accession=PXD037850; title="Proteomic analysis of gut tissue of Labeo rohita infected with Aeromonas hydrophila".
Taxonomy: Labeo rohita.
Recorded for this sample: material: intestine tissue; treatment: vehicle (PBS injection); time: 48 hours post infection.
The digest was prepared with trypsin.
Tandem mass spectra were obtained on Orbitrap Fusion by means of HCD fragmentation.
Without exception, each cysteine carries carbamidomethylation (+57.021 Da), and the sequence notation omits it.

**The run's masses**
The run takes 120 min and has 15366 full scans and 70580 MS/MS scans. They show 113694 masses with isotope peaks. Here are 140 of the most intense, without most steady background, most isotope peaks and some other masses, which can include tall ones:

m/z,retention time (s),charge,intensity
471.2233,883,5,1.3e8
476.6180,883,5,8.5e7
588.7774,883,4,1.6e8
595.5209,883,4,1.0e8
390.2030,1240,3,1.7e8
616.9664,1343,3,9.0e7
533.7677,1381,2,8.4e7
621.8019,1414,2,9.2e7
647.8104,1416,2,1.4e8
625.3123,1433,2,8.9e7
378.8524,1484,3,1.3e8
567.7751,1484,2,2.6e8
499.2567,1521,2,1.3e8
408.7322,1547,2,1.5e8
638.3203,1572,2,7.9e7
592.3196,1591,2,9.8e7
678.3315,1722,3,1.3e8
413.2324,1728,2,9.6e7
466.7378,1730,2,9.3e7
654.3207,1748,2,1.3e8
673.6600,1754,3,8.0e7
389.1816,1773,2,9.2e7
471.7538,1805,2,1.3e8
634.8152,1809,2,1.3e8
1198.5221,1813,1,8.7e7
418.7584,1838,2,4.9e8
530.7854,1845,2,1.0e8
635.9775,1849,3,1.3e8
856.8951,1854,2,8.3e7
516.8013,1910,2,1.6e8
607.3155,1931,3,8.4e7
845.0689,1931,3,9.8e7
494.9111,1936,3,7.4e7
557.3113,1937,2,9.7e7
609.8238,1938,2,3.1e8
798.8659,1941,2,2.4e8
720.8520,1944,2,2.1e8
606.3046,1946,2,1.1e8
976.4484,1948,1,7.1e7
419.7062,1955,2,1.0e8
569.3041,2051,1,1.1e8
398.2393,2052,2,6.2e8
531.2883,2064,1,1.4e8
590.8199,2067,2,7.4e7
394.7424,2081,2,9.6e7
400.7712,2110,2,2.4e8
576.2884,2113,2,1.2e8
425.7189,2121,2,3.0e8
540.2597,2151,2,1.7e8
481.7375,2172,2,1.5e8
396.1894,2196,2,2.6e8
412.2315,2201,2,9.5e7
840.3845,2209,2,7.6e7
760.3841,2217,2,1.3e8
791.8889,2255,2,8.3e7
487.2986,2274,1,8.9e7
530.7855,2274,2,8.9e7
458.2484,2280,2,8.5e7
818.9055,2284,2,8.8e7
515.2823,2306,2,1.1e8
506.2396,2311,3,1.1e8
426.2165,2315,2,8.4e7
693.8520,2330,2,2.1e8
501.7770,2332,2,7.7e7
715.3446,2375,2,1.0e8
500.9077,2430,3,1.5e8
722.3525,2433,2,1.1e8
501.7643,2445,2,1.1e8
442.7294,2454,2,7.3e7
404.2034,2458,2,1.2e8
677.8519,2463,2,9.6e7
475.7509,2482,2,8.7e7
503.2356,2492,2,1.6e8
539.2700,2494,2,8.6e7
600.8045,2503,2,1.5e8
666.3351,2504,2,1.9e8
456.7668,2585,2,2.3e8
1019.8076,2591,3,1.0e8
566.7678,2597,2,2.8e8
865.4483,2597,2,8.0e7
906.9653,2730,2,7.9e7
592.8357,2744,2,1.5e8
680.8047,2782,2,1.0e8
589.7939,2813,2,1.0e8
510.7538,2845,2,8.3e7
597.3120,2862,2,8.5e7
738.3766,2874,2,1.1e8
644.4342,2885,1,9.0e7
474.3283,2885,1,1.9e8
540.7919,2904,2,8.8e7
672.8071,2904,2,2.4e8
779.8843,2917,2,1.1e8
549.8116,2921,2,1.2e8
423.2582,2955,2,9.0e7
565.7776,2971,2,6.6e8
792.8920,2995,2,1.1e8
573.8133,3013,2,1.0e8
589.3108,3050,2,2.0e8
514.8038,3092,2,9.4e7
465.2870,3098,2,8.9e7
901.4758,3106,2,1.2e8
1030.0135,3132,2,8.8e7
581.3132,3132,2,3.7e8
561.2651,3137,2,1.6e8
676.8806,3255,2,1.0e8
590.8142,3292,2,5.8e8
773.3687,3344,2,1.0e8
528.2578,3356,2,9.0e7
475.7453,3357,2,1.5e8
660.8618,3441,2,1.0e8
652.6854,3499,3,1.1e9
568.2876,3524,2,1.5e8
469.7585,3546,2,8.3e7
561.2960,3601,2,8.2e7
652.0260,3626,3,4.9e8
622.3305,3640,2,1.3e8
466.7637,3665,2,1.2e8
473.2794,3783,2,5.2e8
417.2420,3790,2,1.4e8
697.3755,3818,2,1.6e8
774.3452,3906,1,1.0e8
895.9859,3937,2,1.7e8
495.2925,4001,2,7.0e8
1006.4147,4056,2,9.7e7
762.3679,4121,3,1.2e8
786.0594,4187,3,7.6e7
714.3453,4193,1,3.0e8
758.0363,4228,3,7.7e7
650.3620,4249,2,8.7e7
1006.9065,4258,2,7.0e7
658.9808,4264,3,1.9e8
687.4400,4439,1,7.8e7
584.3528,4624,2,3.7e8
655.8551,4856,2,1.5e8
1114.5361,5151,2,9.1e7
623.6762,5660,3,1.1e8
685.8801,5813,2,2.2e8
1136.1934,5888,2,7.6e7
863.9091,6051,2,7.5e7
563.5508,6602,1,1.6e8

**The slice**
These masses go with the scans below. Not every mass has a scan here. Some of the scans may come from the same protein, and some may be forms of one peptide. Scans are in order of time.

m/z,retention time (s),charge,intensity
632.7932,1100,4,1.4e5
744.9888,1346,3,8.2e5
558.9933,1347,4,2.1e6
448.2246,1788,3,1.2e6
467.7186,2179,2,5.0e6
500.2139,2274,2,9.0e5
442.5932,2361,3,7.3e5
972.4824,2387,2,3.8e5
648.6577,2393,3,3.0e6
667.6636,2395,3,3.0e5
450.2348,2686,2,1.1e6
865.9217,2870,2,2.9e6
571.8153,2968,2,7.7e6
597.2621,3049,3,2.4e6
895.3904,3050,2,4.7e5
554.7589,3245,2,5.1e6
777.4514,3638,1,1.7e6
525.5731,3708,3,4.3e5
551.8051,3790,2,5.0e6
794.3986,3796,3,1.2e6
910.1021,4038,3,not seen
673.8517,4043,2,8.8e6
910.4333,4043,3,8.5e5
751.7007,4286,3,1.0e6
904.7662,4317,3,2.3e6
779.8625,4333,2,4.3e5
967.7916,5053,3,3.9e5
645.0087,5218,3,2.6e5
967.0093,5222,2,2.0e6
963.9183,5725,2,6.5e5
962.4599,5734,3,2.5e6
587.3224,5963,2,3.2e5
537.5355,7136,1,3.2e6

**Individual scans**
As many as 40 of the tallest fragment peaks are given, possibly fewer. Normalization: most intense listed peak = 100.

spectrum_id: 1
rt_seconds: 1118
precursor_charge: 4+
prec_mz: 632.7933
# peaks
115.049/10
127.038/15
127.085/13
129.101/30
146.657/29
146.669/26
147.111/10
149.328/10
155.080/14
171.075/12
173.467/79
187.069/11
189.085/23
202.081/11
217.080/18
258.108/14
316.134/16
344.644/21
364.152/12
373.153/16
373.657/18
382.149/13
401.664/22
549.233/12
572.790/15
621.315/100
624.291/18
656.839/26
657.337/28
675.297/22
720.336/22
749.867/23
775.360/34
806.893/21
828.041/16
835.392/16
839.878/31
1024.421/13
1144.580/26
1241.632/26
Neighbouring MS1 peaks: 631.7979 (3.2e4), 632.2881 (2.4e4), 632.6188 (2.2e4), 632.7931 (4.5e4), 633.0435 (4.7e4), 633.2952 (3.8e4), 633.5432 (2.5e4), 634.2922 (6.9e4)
Fragment annotation: 147.111 -> y1 +K, 1144.580 -> y10, 572.790 -> y10²⁺, 1241.632 -> y11 +P, 621.315 -> y11²⁺, 656.839 -> y12²⁺ +A, 749.867 -> y14²⁺ +GE, 806.893 -> y16²⁺ +GG, 835.392 -> y17²⁺ +G, 258.108 -> b2 +QE, 129.101 -> y1-H2O, 657.337 -> y12²⁺ iso1
Best hit: QETTGGGGGGGGGGGEAPPAGEEEEKKK - 90%
Source protein: Density-regulated protein (H4Q32_025989, A0ABQ8MBJ7)

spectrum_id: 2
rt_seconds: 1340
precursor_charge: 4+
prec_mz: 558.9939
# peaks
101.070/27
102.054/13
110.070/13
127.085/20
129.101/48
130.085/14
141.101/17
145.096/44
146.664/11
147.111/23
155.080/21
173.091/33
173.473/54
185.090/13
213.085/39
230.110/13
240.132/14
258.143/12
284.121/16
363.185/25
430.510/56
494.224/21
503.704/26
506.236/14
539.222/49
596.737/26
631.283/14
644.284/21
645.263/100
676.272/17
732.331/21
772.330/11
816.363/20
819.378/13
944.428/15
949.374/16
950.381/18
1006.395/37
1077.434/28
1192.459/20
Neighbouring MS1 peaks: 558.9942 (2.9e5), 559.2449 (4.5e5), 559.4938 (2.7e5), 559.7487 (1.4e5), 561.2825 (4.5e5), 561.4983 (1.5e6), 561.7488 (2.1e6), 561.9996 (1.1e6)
Fragment annotation: 147.111 -> y1 +K, 363.185 -> y3 +SE, 494.224 -> y4 +M, 631.283 -> y5 +H, 732.331 -> y6 +T, 949.374 -> y8 +GC, 1006.395 -> y9 +G, 503.704 -> y9²⁺, 1077.434 -> y10 +A, 539.222 -> y10²⁺, 1192.459 -> y11 +D, 596.737 -> y11²⁺, 645.263 -> y12²⁺ +P, 430.510 -> y12³⁺, 173.091 -> b2 +AT, 816.363 -> b7, 944.428 -> b8 +Q, 129.101 -> y1-H2O, 130.085 -> y1-NH3, 258.143 -> y2-H2O, 155.080 -> b2-H2O, 284.121 -> b3-NH3, 145.096 -> a2, 185.090 -> internal PD-CO, 213.085 -> internal PD, 230.110 -> internal TQ, 101.070 -> immonium Q, 102.054 -> immonium E, 110.070 -> immonium H, 950.381 -> y8 iso1
Best hit: ATQEKEEQPDAGGCTHMSEK - 99%
Source protein: Fibrinogen beta chain (H4Q32_005524, A0ABQ8N0V5)

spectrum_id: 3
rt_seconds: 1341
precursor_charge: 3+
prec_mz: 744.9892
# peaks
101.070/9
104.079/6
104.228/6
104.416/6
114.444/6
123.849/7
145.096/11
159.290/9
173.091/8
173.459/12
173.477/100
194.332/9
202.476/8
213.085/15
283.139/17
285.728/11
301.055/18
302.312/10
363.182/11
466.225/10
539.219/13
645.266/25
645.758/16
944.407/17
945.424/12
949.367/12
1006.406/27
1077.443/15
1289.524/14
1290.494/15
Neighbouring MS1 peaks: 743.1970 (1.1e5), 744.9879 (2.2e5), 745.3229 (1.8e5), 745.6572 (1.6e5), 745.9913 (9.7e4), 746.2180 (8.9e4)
The same neutral mass as scan 2, at another charge and at about the same time. The peaks in common include that scan's b2, y3, y9, y10, y10²⁺ and y12²⁺.
Fragment annotation: 363.182 -> y3 +SEK, 1006.406 -> y9, 1077.443 -> y10 +A, 539.219 -> y10²⁺, 1289.524 -> y12 +PD, 645.266 -> y12²⁺, 173.091 -> b2 +AT, 283.139 -> b3-H2O, 145.096 -> a2, 101.070 -> immonium Q
Best hit: ATQEKEEQPDAGGCTHMSEK - 90%
Source protein: Fibrinogen beta chain (H4Q32_005524, A0ABQ8N0V5)

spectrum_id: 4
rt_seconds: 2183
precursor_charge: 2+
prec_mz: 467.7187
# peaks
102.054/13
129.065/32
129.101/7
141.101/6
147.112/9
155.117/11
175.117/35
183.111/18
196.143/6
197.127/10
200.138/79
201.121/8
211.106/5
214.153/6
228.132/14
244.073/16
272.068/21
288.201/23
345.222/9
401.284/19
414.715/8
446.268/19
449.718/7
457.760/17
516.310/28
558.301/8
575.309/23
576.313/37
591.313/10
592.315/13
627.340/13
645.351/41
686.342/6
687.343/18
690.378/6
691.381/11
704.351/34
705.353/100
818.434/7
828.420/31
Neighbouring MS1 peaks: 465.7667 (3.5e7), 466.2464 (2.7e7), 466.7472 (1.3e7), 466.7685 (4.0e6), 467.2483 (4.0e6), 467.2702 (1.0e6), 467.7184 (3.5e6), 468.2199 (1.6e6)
Fragment annotation: 175.117 -> y1 +R, 288.201 -> y2 +I, 401.284 -> y3 +I, 516.310 -> y4 +D, 645.351 -> y5 +E, 627.340 -> y5-H2O, 272.068 -> b2-H2O, 102.054 -> a1
Best hit: ECEDIIR - 95%
Source protein: Fibrinogen beta chain (H4Q32_005524, A0ABQ8N0V5)

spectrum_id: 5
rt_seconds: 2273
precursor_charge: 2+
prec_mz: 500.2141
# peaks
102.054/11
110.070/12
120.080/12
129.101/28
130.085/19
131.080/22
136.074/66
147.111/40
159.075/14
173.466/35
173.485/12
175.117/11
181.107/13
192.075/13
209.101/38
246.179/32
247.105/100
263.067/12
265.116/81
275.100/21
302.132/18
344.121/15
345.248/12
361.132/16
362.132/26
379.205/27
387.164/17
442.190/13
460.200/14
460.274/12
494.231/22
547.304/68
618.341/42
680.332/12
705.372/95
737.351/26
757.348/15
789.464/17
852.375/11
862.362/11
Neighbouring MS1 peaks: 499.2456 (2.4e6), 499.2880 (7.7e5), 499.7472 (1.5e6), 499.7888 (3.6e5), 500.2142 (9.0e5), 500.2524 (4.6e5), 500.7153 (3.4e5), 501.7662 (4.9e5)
Fragment annotation: 175.117 -> y1 +R, 379.205 -> y3 +FG, 494.231 -> y4 +D, 680.332 -> y6 +SV, 737.351 -> y7 +G, 852.375 -> y8 +D, 263.067 -> b2 +M(+15.99)D, 442.190 -> b5-CH4SO, 120.080 -> immonium F
Best hit: M(+15.99)DGSVDFGR - 90%
Source protein: Fibrinogen beta chain (H4Q32_005524, A0ABQ8N0V5)

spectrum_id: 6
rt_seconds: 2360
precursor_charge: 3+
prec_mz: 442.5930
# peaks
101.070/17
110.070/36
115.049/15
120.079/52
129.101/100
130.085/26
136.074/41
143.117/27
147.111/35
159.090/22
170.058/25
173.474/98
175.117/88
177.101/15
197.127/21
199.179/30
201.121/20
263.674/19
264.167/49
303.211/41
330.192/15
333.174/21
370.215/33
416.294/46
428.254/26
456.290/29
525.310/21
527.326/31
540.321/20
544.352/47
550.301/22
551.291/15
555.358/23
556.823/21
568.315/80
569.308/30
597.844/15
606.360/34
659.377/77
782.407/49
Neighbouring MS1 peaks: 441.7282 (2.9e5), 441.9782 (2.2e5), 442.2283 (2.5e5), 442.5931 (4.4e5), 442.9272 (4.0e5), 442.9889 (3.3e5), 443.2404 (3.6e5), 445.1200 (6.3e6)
Fragment annotation: 175.117 -> y1 +R, 303.211 -> y2 +K, 416.294 -> y3 +L, 544.352 -> y4 +Q, 659.377 -> y5 +D, 330.192 -> y5²⁺, 556.823 -> y9²⁺, 606.360 -> y10²⁺ +V, 115.049 -> b1 +(+43.01)-A, 370.215 -> b3 +VR, 568.315 -> b5 +PT, 782.407 -> b7 +VD, 527.326 -> y4-NH3, 264.167 -> y4-NH3²⁺, 597.844 -> y10-NH3²⁺, 177.101 -> b3-NH3²⁺, 550.301 -> b5-H2O, 551.291 -> b5-NH3, 540.321 -> a5, 201.121 -> internal TV, 101.070 -> immonium Q
Best hit: (+43.01)-AVRPTVDQLKR - 90%
Source protein: Fibrinogen beta chain (H4Q32_005524, A0ABQ8N0V5)

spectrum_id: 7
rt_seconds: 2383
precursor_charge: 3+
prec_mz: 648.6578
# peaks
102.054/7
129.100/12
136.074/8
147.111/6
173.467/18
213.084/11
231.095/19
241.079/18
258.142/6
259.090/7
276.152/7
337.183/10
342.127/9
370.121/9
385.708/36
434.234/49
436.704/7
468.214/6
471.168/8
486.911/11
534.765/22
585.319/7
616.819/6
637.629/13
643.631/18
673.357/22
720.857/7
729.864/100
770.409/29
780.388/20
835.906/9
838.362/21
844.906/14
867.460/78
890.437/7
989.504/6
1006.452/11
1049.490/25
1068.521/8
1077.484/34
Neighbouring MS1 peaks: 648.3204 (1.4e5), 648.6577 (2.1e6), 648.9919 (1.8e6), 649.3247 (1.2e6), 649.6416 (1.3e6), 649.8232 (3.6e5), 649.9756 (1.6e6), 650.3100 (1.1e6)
Fragment annotation: 673.357 -> y7, 337.183 -> y7²⁺, 770.409 -> y8 +P, 385.708 -> y8²⁺, 867.460 -> y9 +P, 434.234 -> y9²⁺, 838.362 -> b8, 468.214 -> b9²⁺ +P, 1006.452 -> b10 +A, 1077.484 -> b11 +A, 616.819 -> y14-H2O²⁺, 1049.490 -> a11, 213.084 -> internal ET-H2O, 231.095 -> internal ET, 258.142 -> internal ISG, 102.054 -> immonium E, 136.074 -> immonium Y
Best hit: GRETYSSGPAAPPPISGGSR - 90%
Source protein: Fibrinogen beta chain (H4Q32_005524, A0ABQ8N0V5)

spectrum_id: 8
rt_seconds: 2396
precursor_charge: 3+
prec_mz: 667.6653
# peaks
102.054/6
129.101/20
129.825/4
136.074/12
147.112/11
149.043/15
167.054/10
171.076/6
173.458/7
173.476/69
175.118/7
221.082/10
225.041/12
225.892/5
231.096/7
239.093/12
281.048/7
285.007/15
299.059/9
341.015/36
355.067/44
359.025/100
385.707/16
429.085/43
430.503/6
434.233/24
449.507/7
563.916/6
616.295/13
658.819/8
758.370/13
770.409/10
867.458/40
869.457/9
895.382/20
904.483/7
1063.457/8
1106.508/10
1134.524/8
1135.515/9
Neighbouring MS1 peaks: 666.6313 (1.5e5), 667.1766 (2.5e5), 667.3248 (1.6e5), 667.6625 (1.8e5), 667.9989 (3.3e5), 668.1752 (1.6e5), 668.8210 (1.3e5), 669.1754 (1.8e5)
Fragment annotation: nothing assigned
Best hit: no reliable match

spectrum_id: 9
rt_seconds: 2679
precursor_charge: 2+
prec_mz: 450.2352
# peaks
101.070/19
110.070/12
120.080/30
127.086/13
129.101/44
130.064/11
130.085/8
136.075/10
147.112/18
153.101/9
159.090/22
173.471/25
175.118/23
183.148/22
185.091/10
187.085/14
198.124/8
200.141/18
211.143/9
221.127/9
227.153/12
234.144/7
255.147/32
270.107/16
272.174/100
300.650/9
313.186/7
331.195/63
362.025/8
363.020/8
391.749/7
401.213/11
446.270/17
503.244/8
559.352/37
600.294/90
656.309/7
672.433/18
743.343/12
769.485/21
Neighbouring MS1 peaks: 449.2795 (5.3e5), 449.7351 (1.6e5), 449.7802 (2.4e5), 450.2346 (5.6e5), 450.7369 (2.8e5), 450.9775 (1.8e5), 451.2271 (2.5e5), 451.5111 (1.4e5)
Fragment annotation: 147.112 -> y1 +K, 234.144 -> y2 +S, 331.195 -> y3 +P, 503.244 -> y5 +GD, 600.294 -> y6 +P, 300.650 -> y6²⁺, 129.101 -> y1-H2O, 130.085 -> y1-NH3, 313.186 -> y3-H2O, 272.174 -> a2, 183.148 -> internal IP-CO, 185.091 -> internal PS, 211.143 -> internal IP, 270.107 -> internal PGD, 159.090 -> immonium W
Best hit: WIPGDPSK - 99%
Source protein: Fibrinogen beta chain (H4Q32_005524, A0ABQ8N0V5)

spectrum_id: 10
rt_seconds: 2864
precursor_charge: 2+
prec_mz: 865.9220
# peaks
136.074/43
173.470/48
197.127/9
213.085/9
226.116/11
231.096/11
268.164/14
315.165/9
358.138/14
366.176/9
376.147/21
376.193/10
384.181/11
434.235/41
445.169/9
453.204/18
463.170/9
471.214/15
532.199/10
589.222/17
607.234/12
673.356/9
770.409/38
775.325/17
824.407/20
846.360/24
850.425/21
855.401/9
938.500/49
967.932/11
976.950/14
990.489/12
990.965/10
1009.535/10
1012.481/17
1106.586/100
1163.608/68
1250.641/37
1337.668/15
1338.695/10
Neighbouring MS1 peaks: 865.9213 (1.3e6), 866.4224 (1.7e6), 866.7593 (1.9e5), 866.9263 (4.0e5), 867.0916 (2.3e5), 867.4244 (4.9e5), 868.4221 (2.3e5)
Compared with scan 7, this peptide measures about 213.12 Da lighter. The peaks in common include that scan's y7, y8 and y9²⁺.
Fragment annotation: 376.193 -> y4, 673.356 -> y7 +PIS, 770.409 -> y8 +P, 434.235 -> y9²⁺ +P, 938.500 -> y10 +A, 1009.535 -> y11 +A, 1106.586 -> y12 +P, 1163.608 -> y13 +G, 1250.641 -> y14 +S, 1337.668 -> y15 +S, 231.096 -> b2 +ET, 213.085 -> b2-H2O, 376.147 -> b3-H2O, 607.234 -> b6-H2O, 775.325 -> b8-H2O, 846.360 -> b9-H2O, 226.116 -> internal GPA, 315.165 -> internal ISGG, 136.074 -> immonium Y
Best hit: ETYSSGPAAPPPISGGSR - 99%
Source protein: Fibrinogen beta chain (H4Q32_005524, A0ABQ8N0V5)

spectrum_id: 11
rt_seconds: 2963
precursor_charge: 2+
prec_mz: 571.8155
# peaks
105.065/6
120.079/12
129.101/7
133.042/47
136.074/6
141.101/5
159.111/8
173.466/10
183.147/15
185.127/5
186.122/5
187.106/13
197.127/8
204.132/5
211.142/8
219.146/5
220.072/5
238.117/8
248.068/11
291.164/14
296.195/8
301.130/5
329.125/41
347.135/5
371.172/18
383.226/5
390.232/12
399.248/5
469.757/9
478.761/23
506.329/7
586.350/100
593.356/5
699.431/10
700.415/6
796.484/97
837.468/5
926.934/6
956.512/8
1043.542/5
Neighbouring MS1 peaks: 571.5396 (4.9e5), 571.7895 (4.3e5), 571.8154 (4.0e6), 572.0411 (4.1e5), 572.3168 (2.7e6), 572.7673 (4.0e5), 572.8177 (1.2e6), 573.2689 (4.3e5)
Fragment annotation: 204.132 -> y2 +GK, 291.164 -> y3 +S, 390.232 -> y4 +V, 586.350 -> y6 +PV, 699.431 -> y7 +I, 796.484 -> y8 +P, 956.512 -> y9 +C, 478.761 -> y9²⁺, 1043.542 -> y10 +S, 187.106 -> b2 +VS, 347.135 -> b3 +C, 129.101 -> y1-H2O, 186.122 -> y2-H2O, 469.757 -> y9-H2O²⁺, 329.125 -> b3-H2O, 159.111 -> a2, 183.147 -> internal PI-CO, 197.127 -> internal PV, 211.142 -> internal PI, 220.072 -> internal SC-CO, 248.068 -> internal SC, 296.195 -> internal PVV, 371.172 -> internal CPI, 383.226 -> internal PVVS, 506.329 -> internal PIPVV, 593.356 -> internal PIPVVS, 133.042 -> immonium C(cam)
Best hit: VSCPIPVVSGK - 99%
Source protein: Fibrinogen beta chain (H4Q32_005524, A0ABQ8N0V5)

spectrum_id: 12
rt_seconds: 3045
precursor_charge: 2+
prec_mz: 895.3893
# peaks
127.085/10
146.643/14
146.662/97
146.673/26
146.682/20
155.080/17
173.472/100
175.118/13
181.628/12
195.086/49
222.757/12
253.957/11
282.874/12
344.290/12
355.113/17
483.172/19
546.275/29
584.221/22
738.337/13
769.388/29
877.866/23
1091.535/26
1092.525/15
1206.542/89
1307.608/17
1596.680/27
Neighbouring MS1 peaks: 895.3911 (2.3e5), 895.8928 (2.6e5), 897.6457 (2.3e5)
Fragment annotation: 175.118 -> y1 +R, 1206.542 -> y10, 1307.608 -> y11 +T, 195.086 -> b2 +GH, 355.113 -> b3 +C, 483.172 -> b4 +Q, 584.221 -> b5 +T
Best hit: GHCQTPGEYWLGNDR - 90%
Source protein: Fibrinogen beta chain (H4Q32_005524, A0ABQ8N0V5)

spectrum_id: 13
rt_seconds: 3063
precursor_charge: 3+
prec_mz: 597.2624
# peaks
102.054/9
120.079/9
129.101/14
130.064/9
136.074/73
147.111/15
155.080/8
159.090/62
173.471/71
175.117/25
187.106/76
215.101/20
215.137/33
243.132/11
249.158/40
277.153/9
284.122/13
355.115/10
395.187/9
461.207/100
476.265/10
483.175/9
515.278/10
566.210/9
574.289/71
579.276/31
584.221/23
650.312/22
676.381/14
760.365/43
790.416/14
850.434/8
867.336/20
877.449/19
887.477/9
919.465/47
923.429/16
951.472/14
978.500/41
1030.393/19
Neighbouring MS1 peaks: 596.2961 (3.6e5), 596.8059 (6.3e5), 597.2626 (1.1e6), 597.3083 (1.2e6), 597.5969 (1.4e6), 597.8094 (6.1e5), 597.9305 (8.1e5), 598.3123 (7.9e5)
Same neutral mass as scan 12, in a different charge state and at about the same time. The peaks in common include scan 12's b3, b4, b5 and y1.
Fragment annotation: 175.117 -> y1 +R, 461.207 -> y4 +GND, 574.289 -> y5 +L, 760.365 -> y6 +W, 923.429 -> y7 +Y, 355.115 -> b3 +GHC, 483.175 -> b4 +Q, 584.221 -> b5 +T, 867.336 -> b8 +PGE, 1030.393 -> b9 +Y, 566.210 -> b5-H2O, 155.080 -> internal PG, 284.122 -> internal PGE, 102.054 -> immonium E, 136.074 -> immonium Y, 159.090 -> immonium W
Best hit: GHCQTPGEYWLGNDR - 99%
Source protein: Fibrinogen beta chain (H4Q32_005524, A0ABQ8N0V5)

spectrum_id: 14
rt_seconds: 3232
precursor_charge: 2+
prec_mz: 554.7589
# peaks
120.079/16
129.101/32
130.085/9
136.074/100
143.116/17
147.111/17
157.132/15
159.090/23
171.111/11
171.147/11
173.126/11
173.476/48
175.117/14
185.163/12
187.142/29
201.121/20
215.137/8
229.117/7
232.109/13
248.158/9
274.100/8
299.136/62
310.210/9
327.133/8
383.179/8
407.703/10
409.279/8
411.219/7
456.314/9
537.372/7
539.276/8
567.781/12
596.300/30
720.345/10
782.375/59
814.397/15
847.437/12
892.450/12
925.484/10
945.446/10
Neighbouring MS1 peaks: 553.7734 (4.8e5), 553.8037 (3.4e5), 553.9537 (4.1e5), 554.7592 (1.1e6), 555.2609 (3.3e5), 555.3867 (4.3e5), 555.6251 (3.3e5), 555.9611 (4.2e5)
Fragment annotation: 147.111 -> y1 +K, 248.158 -> y2 +T, 411.219 -> y3 +Y, 539.276 -> y5 +GA, 596.300 -> y6 +G, 782.375 -> y7 +W, 945.446 -> y8 +Y, 327.133 -> b2 +YY, 129.101 -> y1-H2O, 130.085 -> y1-NH3, 383.179 -> y7-NH3²⁺, 299.136 -> a2, 136.074 -> immonium Y, 159.090 -> immonium W
Best hit: YYWGGAYTK - 99%
Source protein: Fibrinogen beta chain (H4Q32_005524, A0ABQ8N0V5)

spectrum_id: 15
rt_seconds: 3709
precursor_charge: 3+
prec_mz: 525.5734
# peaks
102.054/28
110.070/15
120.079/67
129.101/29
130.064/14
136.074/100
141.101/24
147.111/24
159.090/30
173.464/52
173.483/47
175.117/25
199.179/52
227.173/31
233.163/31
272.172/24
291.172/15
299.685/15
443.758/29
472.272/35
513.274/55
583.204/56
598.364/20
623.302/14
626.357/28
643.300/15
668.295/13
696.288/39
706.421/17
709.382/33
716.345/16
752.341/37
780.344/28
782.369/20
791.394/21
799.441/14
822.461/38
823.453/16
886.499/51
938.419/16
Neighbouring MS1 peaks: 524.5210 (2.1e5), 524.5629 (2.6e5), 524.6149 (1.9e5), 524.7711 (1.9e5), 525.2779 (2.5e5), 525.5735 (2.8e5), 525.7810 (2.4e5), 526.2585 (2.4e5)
Fragment annotation: 147.111 -> y1 +K, 780.344 -> y5, 583.204 -> b6, 696.288 -> b7 +I, 129.101 -> y1-H2O, 668.295 -> a7, 110.070 -> immonium H, 159.090 -> immonium W
Best hit: HGTDDGIVWM(+15.99)NWK - 90%
Source protein: Fibrinogen beta chain (H4Q32_005524, A0ABQ8N0V5)

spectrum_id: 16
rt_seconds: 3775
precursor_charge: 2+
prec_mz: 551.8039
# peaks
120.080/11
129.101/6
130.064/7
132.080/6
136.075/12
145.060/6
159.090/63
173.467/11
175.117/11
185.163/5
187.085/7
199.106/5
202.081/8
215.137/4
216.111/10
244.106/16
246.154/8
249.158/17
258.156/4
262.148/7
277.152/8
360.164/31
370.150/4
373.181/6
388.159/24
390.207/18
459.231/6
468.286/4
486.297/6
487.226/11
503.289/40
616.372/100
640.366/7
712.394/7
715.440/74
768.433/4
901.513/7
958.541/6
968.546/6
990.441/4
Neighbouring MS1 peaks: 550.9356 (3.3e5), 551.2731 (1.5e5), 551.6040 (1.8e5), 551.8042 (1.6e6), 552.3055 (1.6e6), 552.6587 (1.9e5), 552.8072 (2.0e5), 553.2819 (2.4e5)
Fragment annotation: 175.117 -> y1 +R, 262.148 -> y2 +S, 390.207 -> y3 +Q, 503.289 -> y4 +I, 616.372 -> y5 +L, 715.440 -> y6 +V, 901.513 -> y7 +W, 958.541 -> y8 +G, 145.060 -> b2 +SG, 202.081 -> b3 +G, 388.159 -> b4 +W, 487.226 -> b5 +V, 373.181 -> y3-NH3, 370.150 -> b4-H2O, 360.164 -> a4, 459.231 -> a5, 216.111 -> internal GW-CO, 244.106 -> internal GW, 159.090 -> immonium W
Best hit: SGGWVLIQSR - 99%
Source protein: Fibrinogen beta chain (H4Q32_005524, A0ABQ8N0V5)

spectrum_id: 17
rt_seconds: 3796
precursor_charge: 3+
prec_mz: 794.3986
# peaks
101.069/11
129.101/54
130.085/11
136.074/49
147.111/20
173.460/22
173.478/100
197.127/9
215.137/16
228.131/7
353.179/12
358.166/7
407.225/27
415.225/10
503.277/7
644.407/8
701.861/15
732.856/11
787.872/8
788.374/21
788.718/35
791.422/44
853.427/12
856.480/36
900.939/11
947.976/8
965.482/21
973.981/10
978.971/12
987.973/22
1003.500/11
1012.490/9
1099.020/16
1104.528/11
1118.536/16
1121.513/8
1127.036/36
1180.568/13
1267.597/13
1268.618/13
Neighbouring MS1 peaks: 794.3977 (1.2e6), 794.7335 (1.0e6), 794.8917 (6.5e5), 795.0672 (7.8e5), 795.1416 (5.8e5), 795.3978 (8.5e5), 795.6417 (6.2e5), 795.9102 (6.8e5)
Fragment annotation: 147.111 -> y1 +K, 407.225 -> y3 +PY, 791.422 -> y7, 1003.500 -> y9 +PD, 947.976 -> y16²⁺, 1127.036 -> y20²⁺, 358.166 -> b4, 900.939 -> b16²⁺, 987.973 -> b18²⁺ +SS, 129.101 -> y1-H2O, 130.085 -> y1-NH3, 978.971 -> b18-H2O²⁺, 788.718 -> prec-NH3³⁺, 101.069 -> immonium Q, 136.074 -> immonium Y
Best hit: KGGDESQMYLIRPDPLSSPYK - 90%
Source protein: Fibrinogen beta chain (H4Q32_005524, A0ABQ8N0V5)
Another precursor seems to contribute: GVYSSQSEFVQDLK (2+, m/z 793.89): 503.277 -> y4, 965.482 -> y8, 1180.568 -> y10, 1267.597 -> y11

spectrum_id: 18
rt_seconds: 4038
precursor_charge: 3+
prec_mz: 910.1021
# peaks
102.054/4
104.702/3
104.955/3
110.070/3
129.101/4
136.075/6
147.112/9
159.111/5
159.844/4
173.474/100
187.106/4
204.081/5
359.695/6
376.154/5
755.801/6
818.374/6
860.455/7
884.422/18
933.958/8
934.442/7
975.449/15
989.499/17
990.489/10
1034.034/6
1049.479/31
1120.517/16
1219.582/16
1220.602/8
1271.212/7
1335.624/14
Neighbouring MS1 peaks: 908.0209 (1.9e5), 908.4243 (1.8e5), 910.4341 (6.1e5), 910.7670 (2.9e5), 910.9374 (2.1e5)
Fragment annotation: 147.112 -> y1 +K, 860.455 -> y7, 989.499 -> y8 +E, 884.422 -> y15²⁺, 933.958 -> y16²⁺ +V, 187.106 -> b2 +VS, 129.101 -> y1-H2O, 159.111 -> a2, 376.154 -> internal DM(+15.99)L, 102.054 -> immonium E, 110.070 -> immonium H, 136.075 -> immonium Y
Best hit: VSEGNDM(+15.99)LVGQYTDTLETQHAYIK - 90%
Source protein: Fibrinogen beta chain (H4Q32_005524, A0ABQ8N0V5)

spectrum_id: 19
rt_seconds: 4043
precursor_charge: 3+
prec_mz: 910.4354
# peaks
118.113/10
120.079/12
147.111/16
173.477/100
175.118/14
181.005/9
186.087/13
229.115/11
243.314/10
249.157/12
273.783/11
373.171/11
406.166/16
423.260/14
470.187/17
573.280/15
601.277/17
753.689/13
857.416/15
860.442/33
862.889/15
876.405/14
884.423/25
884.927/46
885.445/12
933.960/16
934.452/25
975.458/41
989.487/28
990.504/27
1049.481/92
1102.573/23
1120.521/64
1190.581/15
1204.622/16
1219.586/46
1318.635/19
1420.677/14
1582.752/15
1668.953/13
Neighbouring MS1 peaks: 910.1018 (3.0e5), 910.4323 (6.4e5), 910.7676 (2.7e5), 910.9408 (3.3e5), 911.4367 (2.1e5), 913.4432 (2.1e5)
Fragment annotation: 147.111 -> y1 +K, 423.260 -> y3 +YI, 860.442 -> y7, 989.487 -> y8 +E, 1102.573 -> y9 +L, 1318.635 -> y11 +DT, 1582.752 -> y13 +YT, 884.423 -> y15²⁺ +GQ, 933.960 -> y16²⁺ +V, 990.504 -> y17²⁺ +L, 373.171 -> b4, 470.187 -> b5-NH3, 884.927 -> y15²⁺ iso1
Best hit: VSEGNDM(+15.99)LVGQYTDTLETQHAYIK with an M+1 precursor - 90%
Source protein: Fibrinogen beta chain (H4Q32_005524, A0ABQ8N0V5)

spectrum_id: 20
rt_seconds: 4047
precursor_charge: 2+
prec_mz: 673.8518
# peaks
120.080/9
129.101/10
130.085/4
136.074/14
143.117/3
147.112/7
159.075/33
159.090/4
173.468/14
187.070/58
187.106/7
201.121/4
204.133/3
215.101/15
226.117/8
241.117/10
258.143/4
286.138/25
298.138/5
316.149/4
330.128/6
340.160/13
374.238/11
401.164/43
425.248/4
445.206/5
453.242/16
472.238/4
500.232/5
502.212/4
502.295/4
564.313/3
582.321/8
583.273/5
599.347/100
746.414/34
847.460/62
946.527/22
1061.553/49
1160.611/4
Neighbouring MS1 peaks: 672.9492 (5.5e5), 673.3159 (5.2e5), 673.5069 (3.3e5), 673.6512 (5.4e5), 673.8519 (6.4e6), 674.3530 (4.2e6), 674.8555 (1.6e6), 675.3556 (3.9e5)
Fragment annotation: 147.112 -> y1 +K, 374.238 -> y3 +NI, 502.295 -> y4 +Q, 599.347 -> y5 +P, 746.414 -> y6 +F, 847.460 -> y7 +T, 946.527 -> y8 +V, 1061.553 -> y9 +D, 187.070 -> b2 +DA, 286.138 -> b3 +V, 401.164 -> b4 +D, 500.232 -> b5 +V, 129.101 -> y1-H2O, 130.085 -> y1-NH3, 582.321 -> y5-NH3, 583.273 -> b6-H2O, 159.075 -> a2, 258.143 -> a3, 472.238 -> a5, 187.106 -> internal VD-CO, 201.121 -> internal VT, 215.101 -> internal VD, 226.117 -> internal PQ, 298.138 -> internal DVT-H2O, 316.149 -> internal DVT, 340.160 -> internal PQN, 453.242 -> internal PQNI, 120.080 -> immonium F
Best hit: DAVDVTFPQNIK - 99%
Source protein: Fibrinogen beta chain (H4Q32_005524, A0ABQ8N0V5)

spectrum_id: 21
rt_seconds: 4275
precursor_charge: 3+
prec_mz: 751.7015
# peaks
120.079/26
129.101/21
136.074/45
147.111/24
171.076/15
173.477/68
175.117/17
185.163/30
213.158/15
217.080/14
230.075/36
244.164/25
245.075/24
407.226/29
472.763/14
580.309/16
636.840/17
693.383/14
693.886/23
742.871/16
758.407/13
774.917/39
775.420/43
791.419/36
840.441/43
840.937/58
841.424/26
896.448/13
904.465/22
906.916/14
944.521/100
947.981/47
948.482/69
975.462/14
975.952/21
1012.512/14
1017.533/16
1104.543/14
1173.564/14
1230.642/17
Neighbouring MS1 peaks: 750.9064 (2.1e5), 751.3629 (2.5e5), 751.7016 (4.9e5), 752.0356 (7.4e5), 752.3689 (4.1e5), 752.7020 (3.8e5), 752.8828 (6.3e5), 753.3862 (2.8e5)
Against scan 17, this peptide measures about 128.09 Da lighter. Recurring here: scan 17's y1, y3, y7 and y16²⁺. Moved by the same mass: scan 17's b4 to 230.075 (b3 here).
Fragment annotation: 147.111 -> y1 +K, 407.226 -> y3 +PY, 791.419 -> y7, 580.309 -> y10²⁺ +RPD, 636.840 -> y11²⁺ +I, 693.383 -> y12²⁺ +L, 774.917 -> y13²⁺ +Y, 840.441 -> y14²⁺ +M, 904.465 -> y15²⁺ +Q, 947.981 -> y16²⁺ +S, 1012.512 -> y17²⁺ +E, 230.075 -> b3 +GGD, 129.101 -> y1-H2O, 136.074 -> immonium Y, 775.420 -> y13²⁺ iso1, 840.937 -> y14²⁺ iso1, 948.482 -> y16²⁺ iso1
Best hit: GGDESQMYLIRPDPLSSPYK - 99%
Source protein: Fibrinogen beta chain (H4Q32_005524, A0ABQ8N0V5)

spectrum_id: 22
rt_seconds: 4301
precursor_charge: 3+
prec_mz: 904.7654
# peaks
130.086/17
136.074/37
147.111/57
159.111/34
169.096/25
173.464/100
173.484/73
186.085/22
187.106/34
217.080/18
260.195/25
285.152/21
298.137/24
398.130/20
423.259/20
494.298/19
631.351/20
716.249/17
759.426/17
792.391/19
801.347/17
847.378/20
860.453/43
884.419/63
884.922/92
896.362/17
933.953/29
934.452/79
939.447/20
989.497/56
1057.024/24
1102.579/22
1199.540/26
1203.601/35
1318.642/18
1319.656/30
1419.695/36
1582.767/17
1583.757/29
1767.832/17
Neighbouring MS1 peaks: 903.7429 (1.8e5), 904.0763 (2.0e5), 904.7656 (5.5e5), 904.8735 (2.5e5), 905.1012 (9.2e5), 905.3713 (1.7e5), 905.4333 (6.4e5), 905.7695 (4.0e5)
Compared with scan 18, the neutral mass is about 16.01 Da lighter. Recurring here: that scan's b2, y1, y7, y8, y15²⁺ and y16²⁺.
Fragment annotation: 147.111 -> y1 +K, 260.195 -> y2 +I, 423.259 -> y3 +Y, 494.298 -> y4 +A, 631.351 -> y5 +H, 860.453 -> y7 +TQ, 989.497 -> y8 +E, 1102.579 -> y9 +L, 1318.642 -> y11 +DT, 1419.695 -> y12 +T, 1582.767 -> y13 +Y, 1767.832 -> y15 +GQ, 884.419 -> y15²⁺, 933.953 -> y16²⁺ +V, 187.106 -> b2 +VS, 130.086 -> y1-NH3, 169.096 -> b2-H2O, 298.137 -> b3-H2O, 716.249 -> b7-NH3, 159.111 -> a2, 186.085 -> internal GQ, 217.080 -> internal SE, 285.152 -> internal VGQ, 136.074 -> immonium Y, 884.922 -> y15²⁺ iso1, 1583.757 -> y13 iso1
Best hit: VSEGNDMLVGQYTDTLETQHAYIK - 99%
Source protein: Fibrinogen beta chain (H4Q32_005524, A0ABQ8N0V5)

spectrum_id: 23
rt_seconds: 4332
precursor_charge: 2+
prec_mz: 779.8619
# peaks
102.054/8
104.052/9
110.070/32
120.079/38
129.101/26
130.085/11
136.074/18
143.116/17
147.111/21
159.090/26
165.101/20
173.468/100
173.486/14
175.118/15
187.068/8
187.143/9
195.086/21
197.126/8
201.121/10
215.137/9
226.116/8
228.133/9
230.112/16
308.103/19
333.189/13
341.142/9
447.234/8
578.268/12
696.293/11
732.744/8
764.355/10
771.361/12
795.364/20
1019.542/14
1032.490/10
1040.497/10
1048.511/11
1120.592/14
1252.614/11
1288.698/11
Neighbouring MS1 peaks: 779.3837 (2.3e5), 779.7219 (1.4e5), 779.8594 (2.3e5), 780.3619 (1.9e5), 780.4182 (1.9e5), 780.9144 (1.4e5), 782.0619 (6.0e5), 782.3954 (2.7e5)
Against scan 15, the neutral mass is about 15.99 Da lighter. Shared peaks include that scan's b7 and y1. Moved by the same mass: that scan's y5 to 764.355.
Fragment annotation: 147.111 -> y1 +K, 333.189 -> y2 +W, 447.234 -> y3 +N, 578.268 -> y4 +M, 764.355 -> y5 +W, 195.086 -> b2 +HG, 696.293 -> b7, 795.364 -> b8 +V, 129.101 -> y1-H2O, 130.085 -> y1-NH3, 771.361 -> prec-NH3²⁺, 104.052 -> immonium M, 110.070 -> immonium H, 159.090 -> immonium W
Best hit: HGTDDGIVWMNWK - 99%
Source protein: Fibrinogen beta chain (H4Q32_005524, A0ABQ8N0V5)

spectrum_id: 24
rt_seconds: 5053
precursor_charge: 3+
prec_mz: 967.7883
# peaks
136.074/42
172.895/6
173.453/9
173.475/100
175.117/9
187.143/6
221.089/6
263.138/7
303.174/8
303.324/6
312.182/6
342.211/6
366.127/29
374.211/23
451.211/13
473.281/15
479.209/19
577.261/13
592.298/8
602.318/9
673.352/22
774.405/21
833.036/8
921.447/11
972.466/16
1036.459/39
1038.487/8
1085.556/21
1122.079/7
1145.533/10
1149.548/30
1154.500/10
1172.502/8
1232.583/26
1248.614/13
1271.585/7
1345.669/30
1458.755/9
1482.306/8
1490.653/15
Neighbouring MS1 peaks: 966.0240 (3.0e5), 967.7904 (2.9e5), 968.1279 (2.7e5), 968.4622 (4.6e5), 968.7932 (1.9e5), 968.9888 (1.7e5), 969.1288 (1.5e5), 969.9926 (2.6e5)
Fragment annotation: 175.117 -> y1 +R, 303.174 -> y2 +Q, 374.211 -> y3 +A, 473.281 -> y4 +V, 602.318 -> y5 +E, 673.352 -> y6 +A, 774.405 -> y7 +T, 921.447 -> y8 +M(+15.99), 1036.459 -> y9 +D, 1149.548 -> y10 +L, 1248.614 -> y11 +V, 1490.653 -> b14, 972.466 -> y9-CH4SO, 1154.500 -> b11-NH3, 577.261 -> b11-H2O²⁺, 221.089 -> internal YG, 263.138 -> internal VY, 136.074 -> immonium Y
Best hit: SVDELTHSTNSVYGYVLDM(+15.99)TAEVAQR - 90%
Source protein: Fibrinogen beta chain (H4Q32_005524, A0ABQ8N0V5)

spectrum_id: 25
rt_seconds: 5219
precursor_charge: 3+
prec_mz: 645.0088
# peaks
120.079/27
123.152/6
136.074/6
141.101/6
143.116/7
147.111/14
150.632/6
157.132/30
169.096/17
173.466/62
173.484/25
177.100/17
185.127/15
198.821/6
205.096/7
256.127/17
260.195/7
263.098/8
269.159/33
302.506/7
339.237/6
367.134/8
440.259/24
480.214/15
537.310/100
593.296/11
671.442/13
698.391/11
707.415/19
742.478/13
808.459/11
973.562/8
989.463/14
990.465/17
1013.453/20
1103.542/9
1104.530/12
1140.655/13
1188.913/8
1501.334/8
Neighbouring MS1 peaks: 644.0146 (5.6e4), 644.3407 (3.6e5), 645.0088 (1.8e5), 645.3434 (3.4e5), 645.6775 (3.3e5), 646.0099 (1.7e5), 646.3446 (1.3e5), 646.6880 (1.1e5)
Fragment annotation: 147.111 -> y1 +K, 260.195 -> y2 +I, 671.442 -> y6, 742.478 -> y7 +A, 1140.655 -> y11, 698.391 -> y14²⁺ +PAS, 205.096 -> b2 +GF, 177.100 -> a2, 120.079 -> immonium F
Best hit: GFTTMPASPATEAALNIIK - 90%
Source protein: Hydroxysteroid 11-beta-dehydrogenase 1-like protein (H4Q32_004579, A0ABQ8N0I5)

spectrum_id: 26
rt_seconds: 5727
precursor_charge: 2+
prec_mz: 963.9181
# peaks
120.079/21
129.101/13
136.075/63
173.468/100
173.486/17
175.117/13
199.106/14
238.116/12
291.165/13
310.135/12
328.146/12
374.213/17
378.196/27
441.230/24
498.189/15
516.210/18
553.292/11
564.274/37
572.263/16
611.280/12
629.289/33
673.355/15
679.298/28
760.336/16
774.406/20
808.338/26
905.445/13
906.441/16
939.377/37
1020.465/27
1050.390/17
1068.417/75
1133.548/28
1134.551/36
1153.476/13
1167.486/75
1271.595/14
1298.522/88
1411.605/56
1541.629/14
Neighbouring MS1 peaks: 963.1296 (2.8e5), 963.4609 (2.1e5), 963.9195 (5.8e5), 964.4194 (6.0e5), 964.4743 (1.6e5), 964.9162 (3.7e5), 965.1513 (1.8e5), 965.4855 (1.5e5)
Fragment annotation: 291.165 -> y3 +GSK, 378.196 -> y4 +S, 564.274 -> y5 +W, 679.298 -> y6 +D, 808.338 -> y7 +E, 939.377 -> y8 +M, 1068.417 -> y9 +E, 1167.486 -> y10 +V, 1298.522 -> y11 +M, 1411.605 -> y12 +L, 516.210 -> b5, 629.289 -> b6 +L, 760.336 -> b7 +M, 129.101 -> y1-H2O, 498.189 -> b5-H2O, 611.280 -> b6-H2O, 199.106 -> internal PT, 310.135 -> internal PTE-H2O, 328.146 -> internal PTE, 441.230 -> internal PTEL
Best hit: MGPTELMVEMEDWSGSK - 99%
Source protein: Fibrinogen beta chain (H4Q32_005524, A0ABQ8N0V5)
Another precursor seems to contribute: SVDELTHSTNSVYGYVLDMTAEVAQR (3+, m/z 962.46): 175.117 -> y1, 374.213 -> y3, 673.355 -> y6, 774.406 -> y7, 905.445 -> y8, 1020.465 -> y9, 1133.548 -> y10

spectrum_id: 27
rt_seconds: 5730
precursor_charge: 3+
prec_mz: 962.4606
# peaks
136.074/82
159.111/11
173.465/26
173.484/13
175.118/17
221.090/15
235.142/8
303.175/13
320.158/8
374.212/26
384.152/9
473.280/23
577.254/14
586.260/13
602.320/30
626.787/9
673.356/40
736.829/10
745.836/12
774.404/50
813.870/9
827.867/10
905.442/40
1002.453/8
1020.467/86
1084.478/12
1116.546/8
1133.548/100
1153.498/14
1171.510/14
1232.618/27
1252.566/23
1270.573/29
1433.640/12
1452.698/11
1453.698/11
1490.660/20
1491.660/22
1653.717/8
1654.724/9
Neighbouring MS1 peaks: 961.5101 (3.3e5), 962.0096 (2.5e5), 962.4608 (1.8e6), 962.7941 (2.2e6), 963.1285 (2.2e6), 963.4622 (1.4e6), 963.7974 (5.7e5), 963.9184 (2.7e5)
Relative to scan 24, this peptide measures about 15.98 Da lighter. The peaks in common include scan 24's b14, y1, y2, y3, y4, y5, y6 and y7. Shifted by that mass: scan 24's y9 to 1020.467, y10 to 1133.548, y11 to 1232.618.
Fragment annotation: 175.118 -> y1 +R, 303.175 -> y2 +Q, 374.212 -> y3 +A, 473.280 -> y4 +V, 602.320 -> y5 +E, 673.356 -> y6 +A, 774.404 -> y7 +T, 905.442 -> y8 +M, 1020.467 -> y9 +D, 1133.548 -> y10 +L, 1232.618 -> y11 +V, 1452.698 -> y13 +GY, 1084.478 -> b10, 1171.510 -> b11 +S, 586.260 -> b11²⁺, 1270.573 -> b12 +V, 1433.640 -> b13 +Y, 1490.660 -> b14 +G, 745.836 -> b14²⁺, 1653.717 -> b15 +Y, 1002.453 -> y9-H2O, 1153.498 -> b11-H2O, 577.254 -> b11-H2O²⁺, 1252.566 -> b12-H2O, 626.787 -> b12-H2O²⁺, 736.829 -> b14-H2O²⁺, 159.111 -> a2, 221.090 -> internal YG, 320.158 -> internal VYG, 384.152 -> internal YGY, 136.074 -> immonium Y, 1453.698 -> y13 iso1, 1491.660 -> b14 iso1, 1654.724 -> b15 iso1
Best hit: SVDELTHSTNSVYGYVLDMTAEVAQR - 99%
Source protein: Fibrinogen beta chain (H4Q32_005524, A0ABQ8N0V5)

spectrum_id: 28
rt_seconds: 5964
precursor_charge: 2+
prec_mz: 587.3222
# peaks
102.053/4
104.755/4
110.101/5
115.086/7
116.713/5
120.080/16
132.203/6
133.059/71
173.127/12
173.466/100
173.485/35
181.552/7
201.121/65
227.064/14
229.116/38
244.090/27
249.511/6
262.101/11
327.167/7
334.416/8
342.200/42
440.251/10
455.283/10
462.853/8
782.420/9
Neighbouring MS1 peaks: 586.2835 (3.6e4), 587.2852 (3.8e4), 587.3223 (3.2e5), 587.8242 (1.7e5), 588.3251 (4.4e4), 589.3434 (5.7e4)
Fragment annotation: 133.059 -> y1 +N, 262.101 -> y2 +E, 229.116 -> b2 +DI, 342.200 -> b3 +L, 455.283 -> b4 +L, 244.090 -> y2-H2O, 201.121 -> a2, 102.053 -> immonium E
Best hit: DILLSGLSLEN - 99%
Source protein: Hydroxysteroid 11-beta-dehydrogenase 1-like protein (H4Q32_004579, A0ABQ8N0I5)

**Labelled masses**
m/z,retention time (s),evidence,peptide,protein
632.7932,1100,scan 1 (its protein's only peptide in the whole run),QETTGGGGGGGGGGGEAPPAGEEEEKKK,Density-regulated protein (A0ABQ8MBJ7) (rests on one peptide)
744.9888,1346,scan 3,ATQEKEEQPDAGGCTHMSEK,Fibrinogen beta chain (A0ABQ8N0V5)
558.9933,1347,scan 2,ATQEKEEQPDAGGCTHMSEK,Fibrinogen beta chain (A0ABQ8N0V5)
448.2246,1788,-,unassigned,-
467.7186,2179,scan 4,ECEDIIR,Fibrinogen beta chain (A0ABQ8N0V5)
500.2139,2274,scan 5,M(+15.99)DGSVDFGR,Fibrinogen beta chain (A0ABQ8N0V5)
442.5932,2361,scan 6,(+43.01)-AVRPTVDQLKR,Fibrinogen beta chain (A0ABQ8N0V5)
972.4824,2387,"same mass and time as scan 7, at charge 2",GRETYSSGPAAPPPISGGSR,Fibrinogen beta chain (A0ABQ8N0V5)
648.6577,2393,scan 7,GRETYSSGPAAPPPISGGSR,Fibrinogen beta chain (A0ABQ8N0V5)
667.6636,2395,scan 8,unassigned,-
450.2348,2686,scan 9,WIPGDPSK,Fibrinogen beta chain (A0ABQ8N0V5)
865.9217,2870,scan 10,ETYSSGPAAPPPISGGSR,Fibrinogen beta chain (A0ABQ8N0V5)
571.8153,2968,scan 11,VSCPIPVVSGK,Fibrinogen beta chain (A0ABQ8N0V5)
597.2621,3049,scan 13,GHCQTPGEYWLGNDR,Fibrinogen beta chain (A0ABQ8N0V5)
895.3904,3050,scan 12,GHCQTPGEYWLGNDR,Fibrinogen beta chain (A0ABQ8N0V5)
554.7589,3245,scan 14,YYWGGAYTK,Fibrinogen beta chain (A0ABQ8N0V5)
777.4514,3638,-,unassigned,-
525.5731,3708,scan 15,HGTDDGIVWM(+15.99)NWK,Fibrinogen beta chain (A0ABQ8N0V5)
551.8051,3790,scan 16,SGGWVLIQSR,Fibrinogen beta chain (A0ABQ8N0V5)
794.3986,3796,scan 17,KGGDESQMYLIRPDPLSSPYK,Fibrinogen beta chain (A0ABQ8N0V5)
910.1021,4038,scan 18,VSEGNDM(+15.99)LVGQYTDTLETQHAYIK,Fibrinogen beta chain (A0ABQ8N0V5)
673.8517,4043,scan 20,DAVDVTFPQNIK,Fibrinogen beta chain (A0ABQ8N0V5)
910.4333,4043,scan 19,VSEGNDM(+15.99)LVGQYTDTLETQHAYIK with an M+1 precursor,Fibrinogen beta chain (A0ABQ8N0V5)
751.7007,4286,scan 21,GGDESQMYLIRPDPLSSPYK,Fibrinogen beta chain (A0ABQ8N0V5)
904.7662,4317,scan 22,VSEGNDMLVGQYTDTLETQHAYIK,Fibrinogen beta chain (A0ABQ8N0V5)
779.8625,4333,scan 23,HGTDDGIVWMNWK,Fibrinogen beta chain (A0ABQ8N0V5)
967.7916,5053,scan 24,SVDELTHSTNSVYGYVLDM(+15.99)TAEVAQR,Fibrinogen beta chain (A0ABQ8N0V5)
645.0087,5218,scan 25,GFTTMPASPATEAALNIIK,Hydroxysteroid 11-beta-dehydrogenase 1-like protein (A0ABQ8N0I5)
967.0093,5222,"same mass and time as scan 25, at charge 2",GFTTMPASPATEAALNIIK,Hydroxysteroid 11-beta-dehydrogenase 1-like protein (A0ABQ8N0I5)
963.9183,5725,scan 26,MGPTELMVEMEDWSGSK,Fibrinogen beta chain (A0ABQ8N0V5)
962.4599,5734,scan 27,SVDELTHSTNSVYGYVLDMTAEVAQR,Fibrinogen beta chain (A0ABQ8N0V5)
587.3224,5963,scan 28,DILLSGLSLEN,Hydroxysteroid 11-beta-dehydrogenase 1-like protein (A0ABQ8N0I5)
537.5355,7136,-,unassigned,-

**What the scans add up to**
- Scans 2, 3, 4, 5, 6, 7, 9, 10, 11, 12, 13, 14, 15, 16, 17, 18, 19, 20, 21, 22, 23, 24, 26 and 27: 18 peptides of Fibrinogen beta chain (H4Q32_005524, A0ABQ8N0V5). These scans cover residues 42-61, 74-93, 114-150, 153-188, 221-259, 268-286, 305-319, 326-342, 406-413, 437-445 and 450-462 of its 481 residues.
- Scans 25 and 28: 2 peptides of Hydroxysteroid 11-beta-dehydrogenase 1-like protein (H4Q32_004579, A0ABQ8N0I5). These scans cover residues 508-526 and 556-566 of its 566 residues.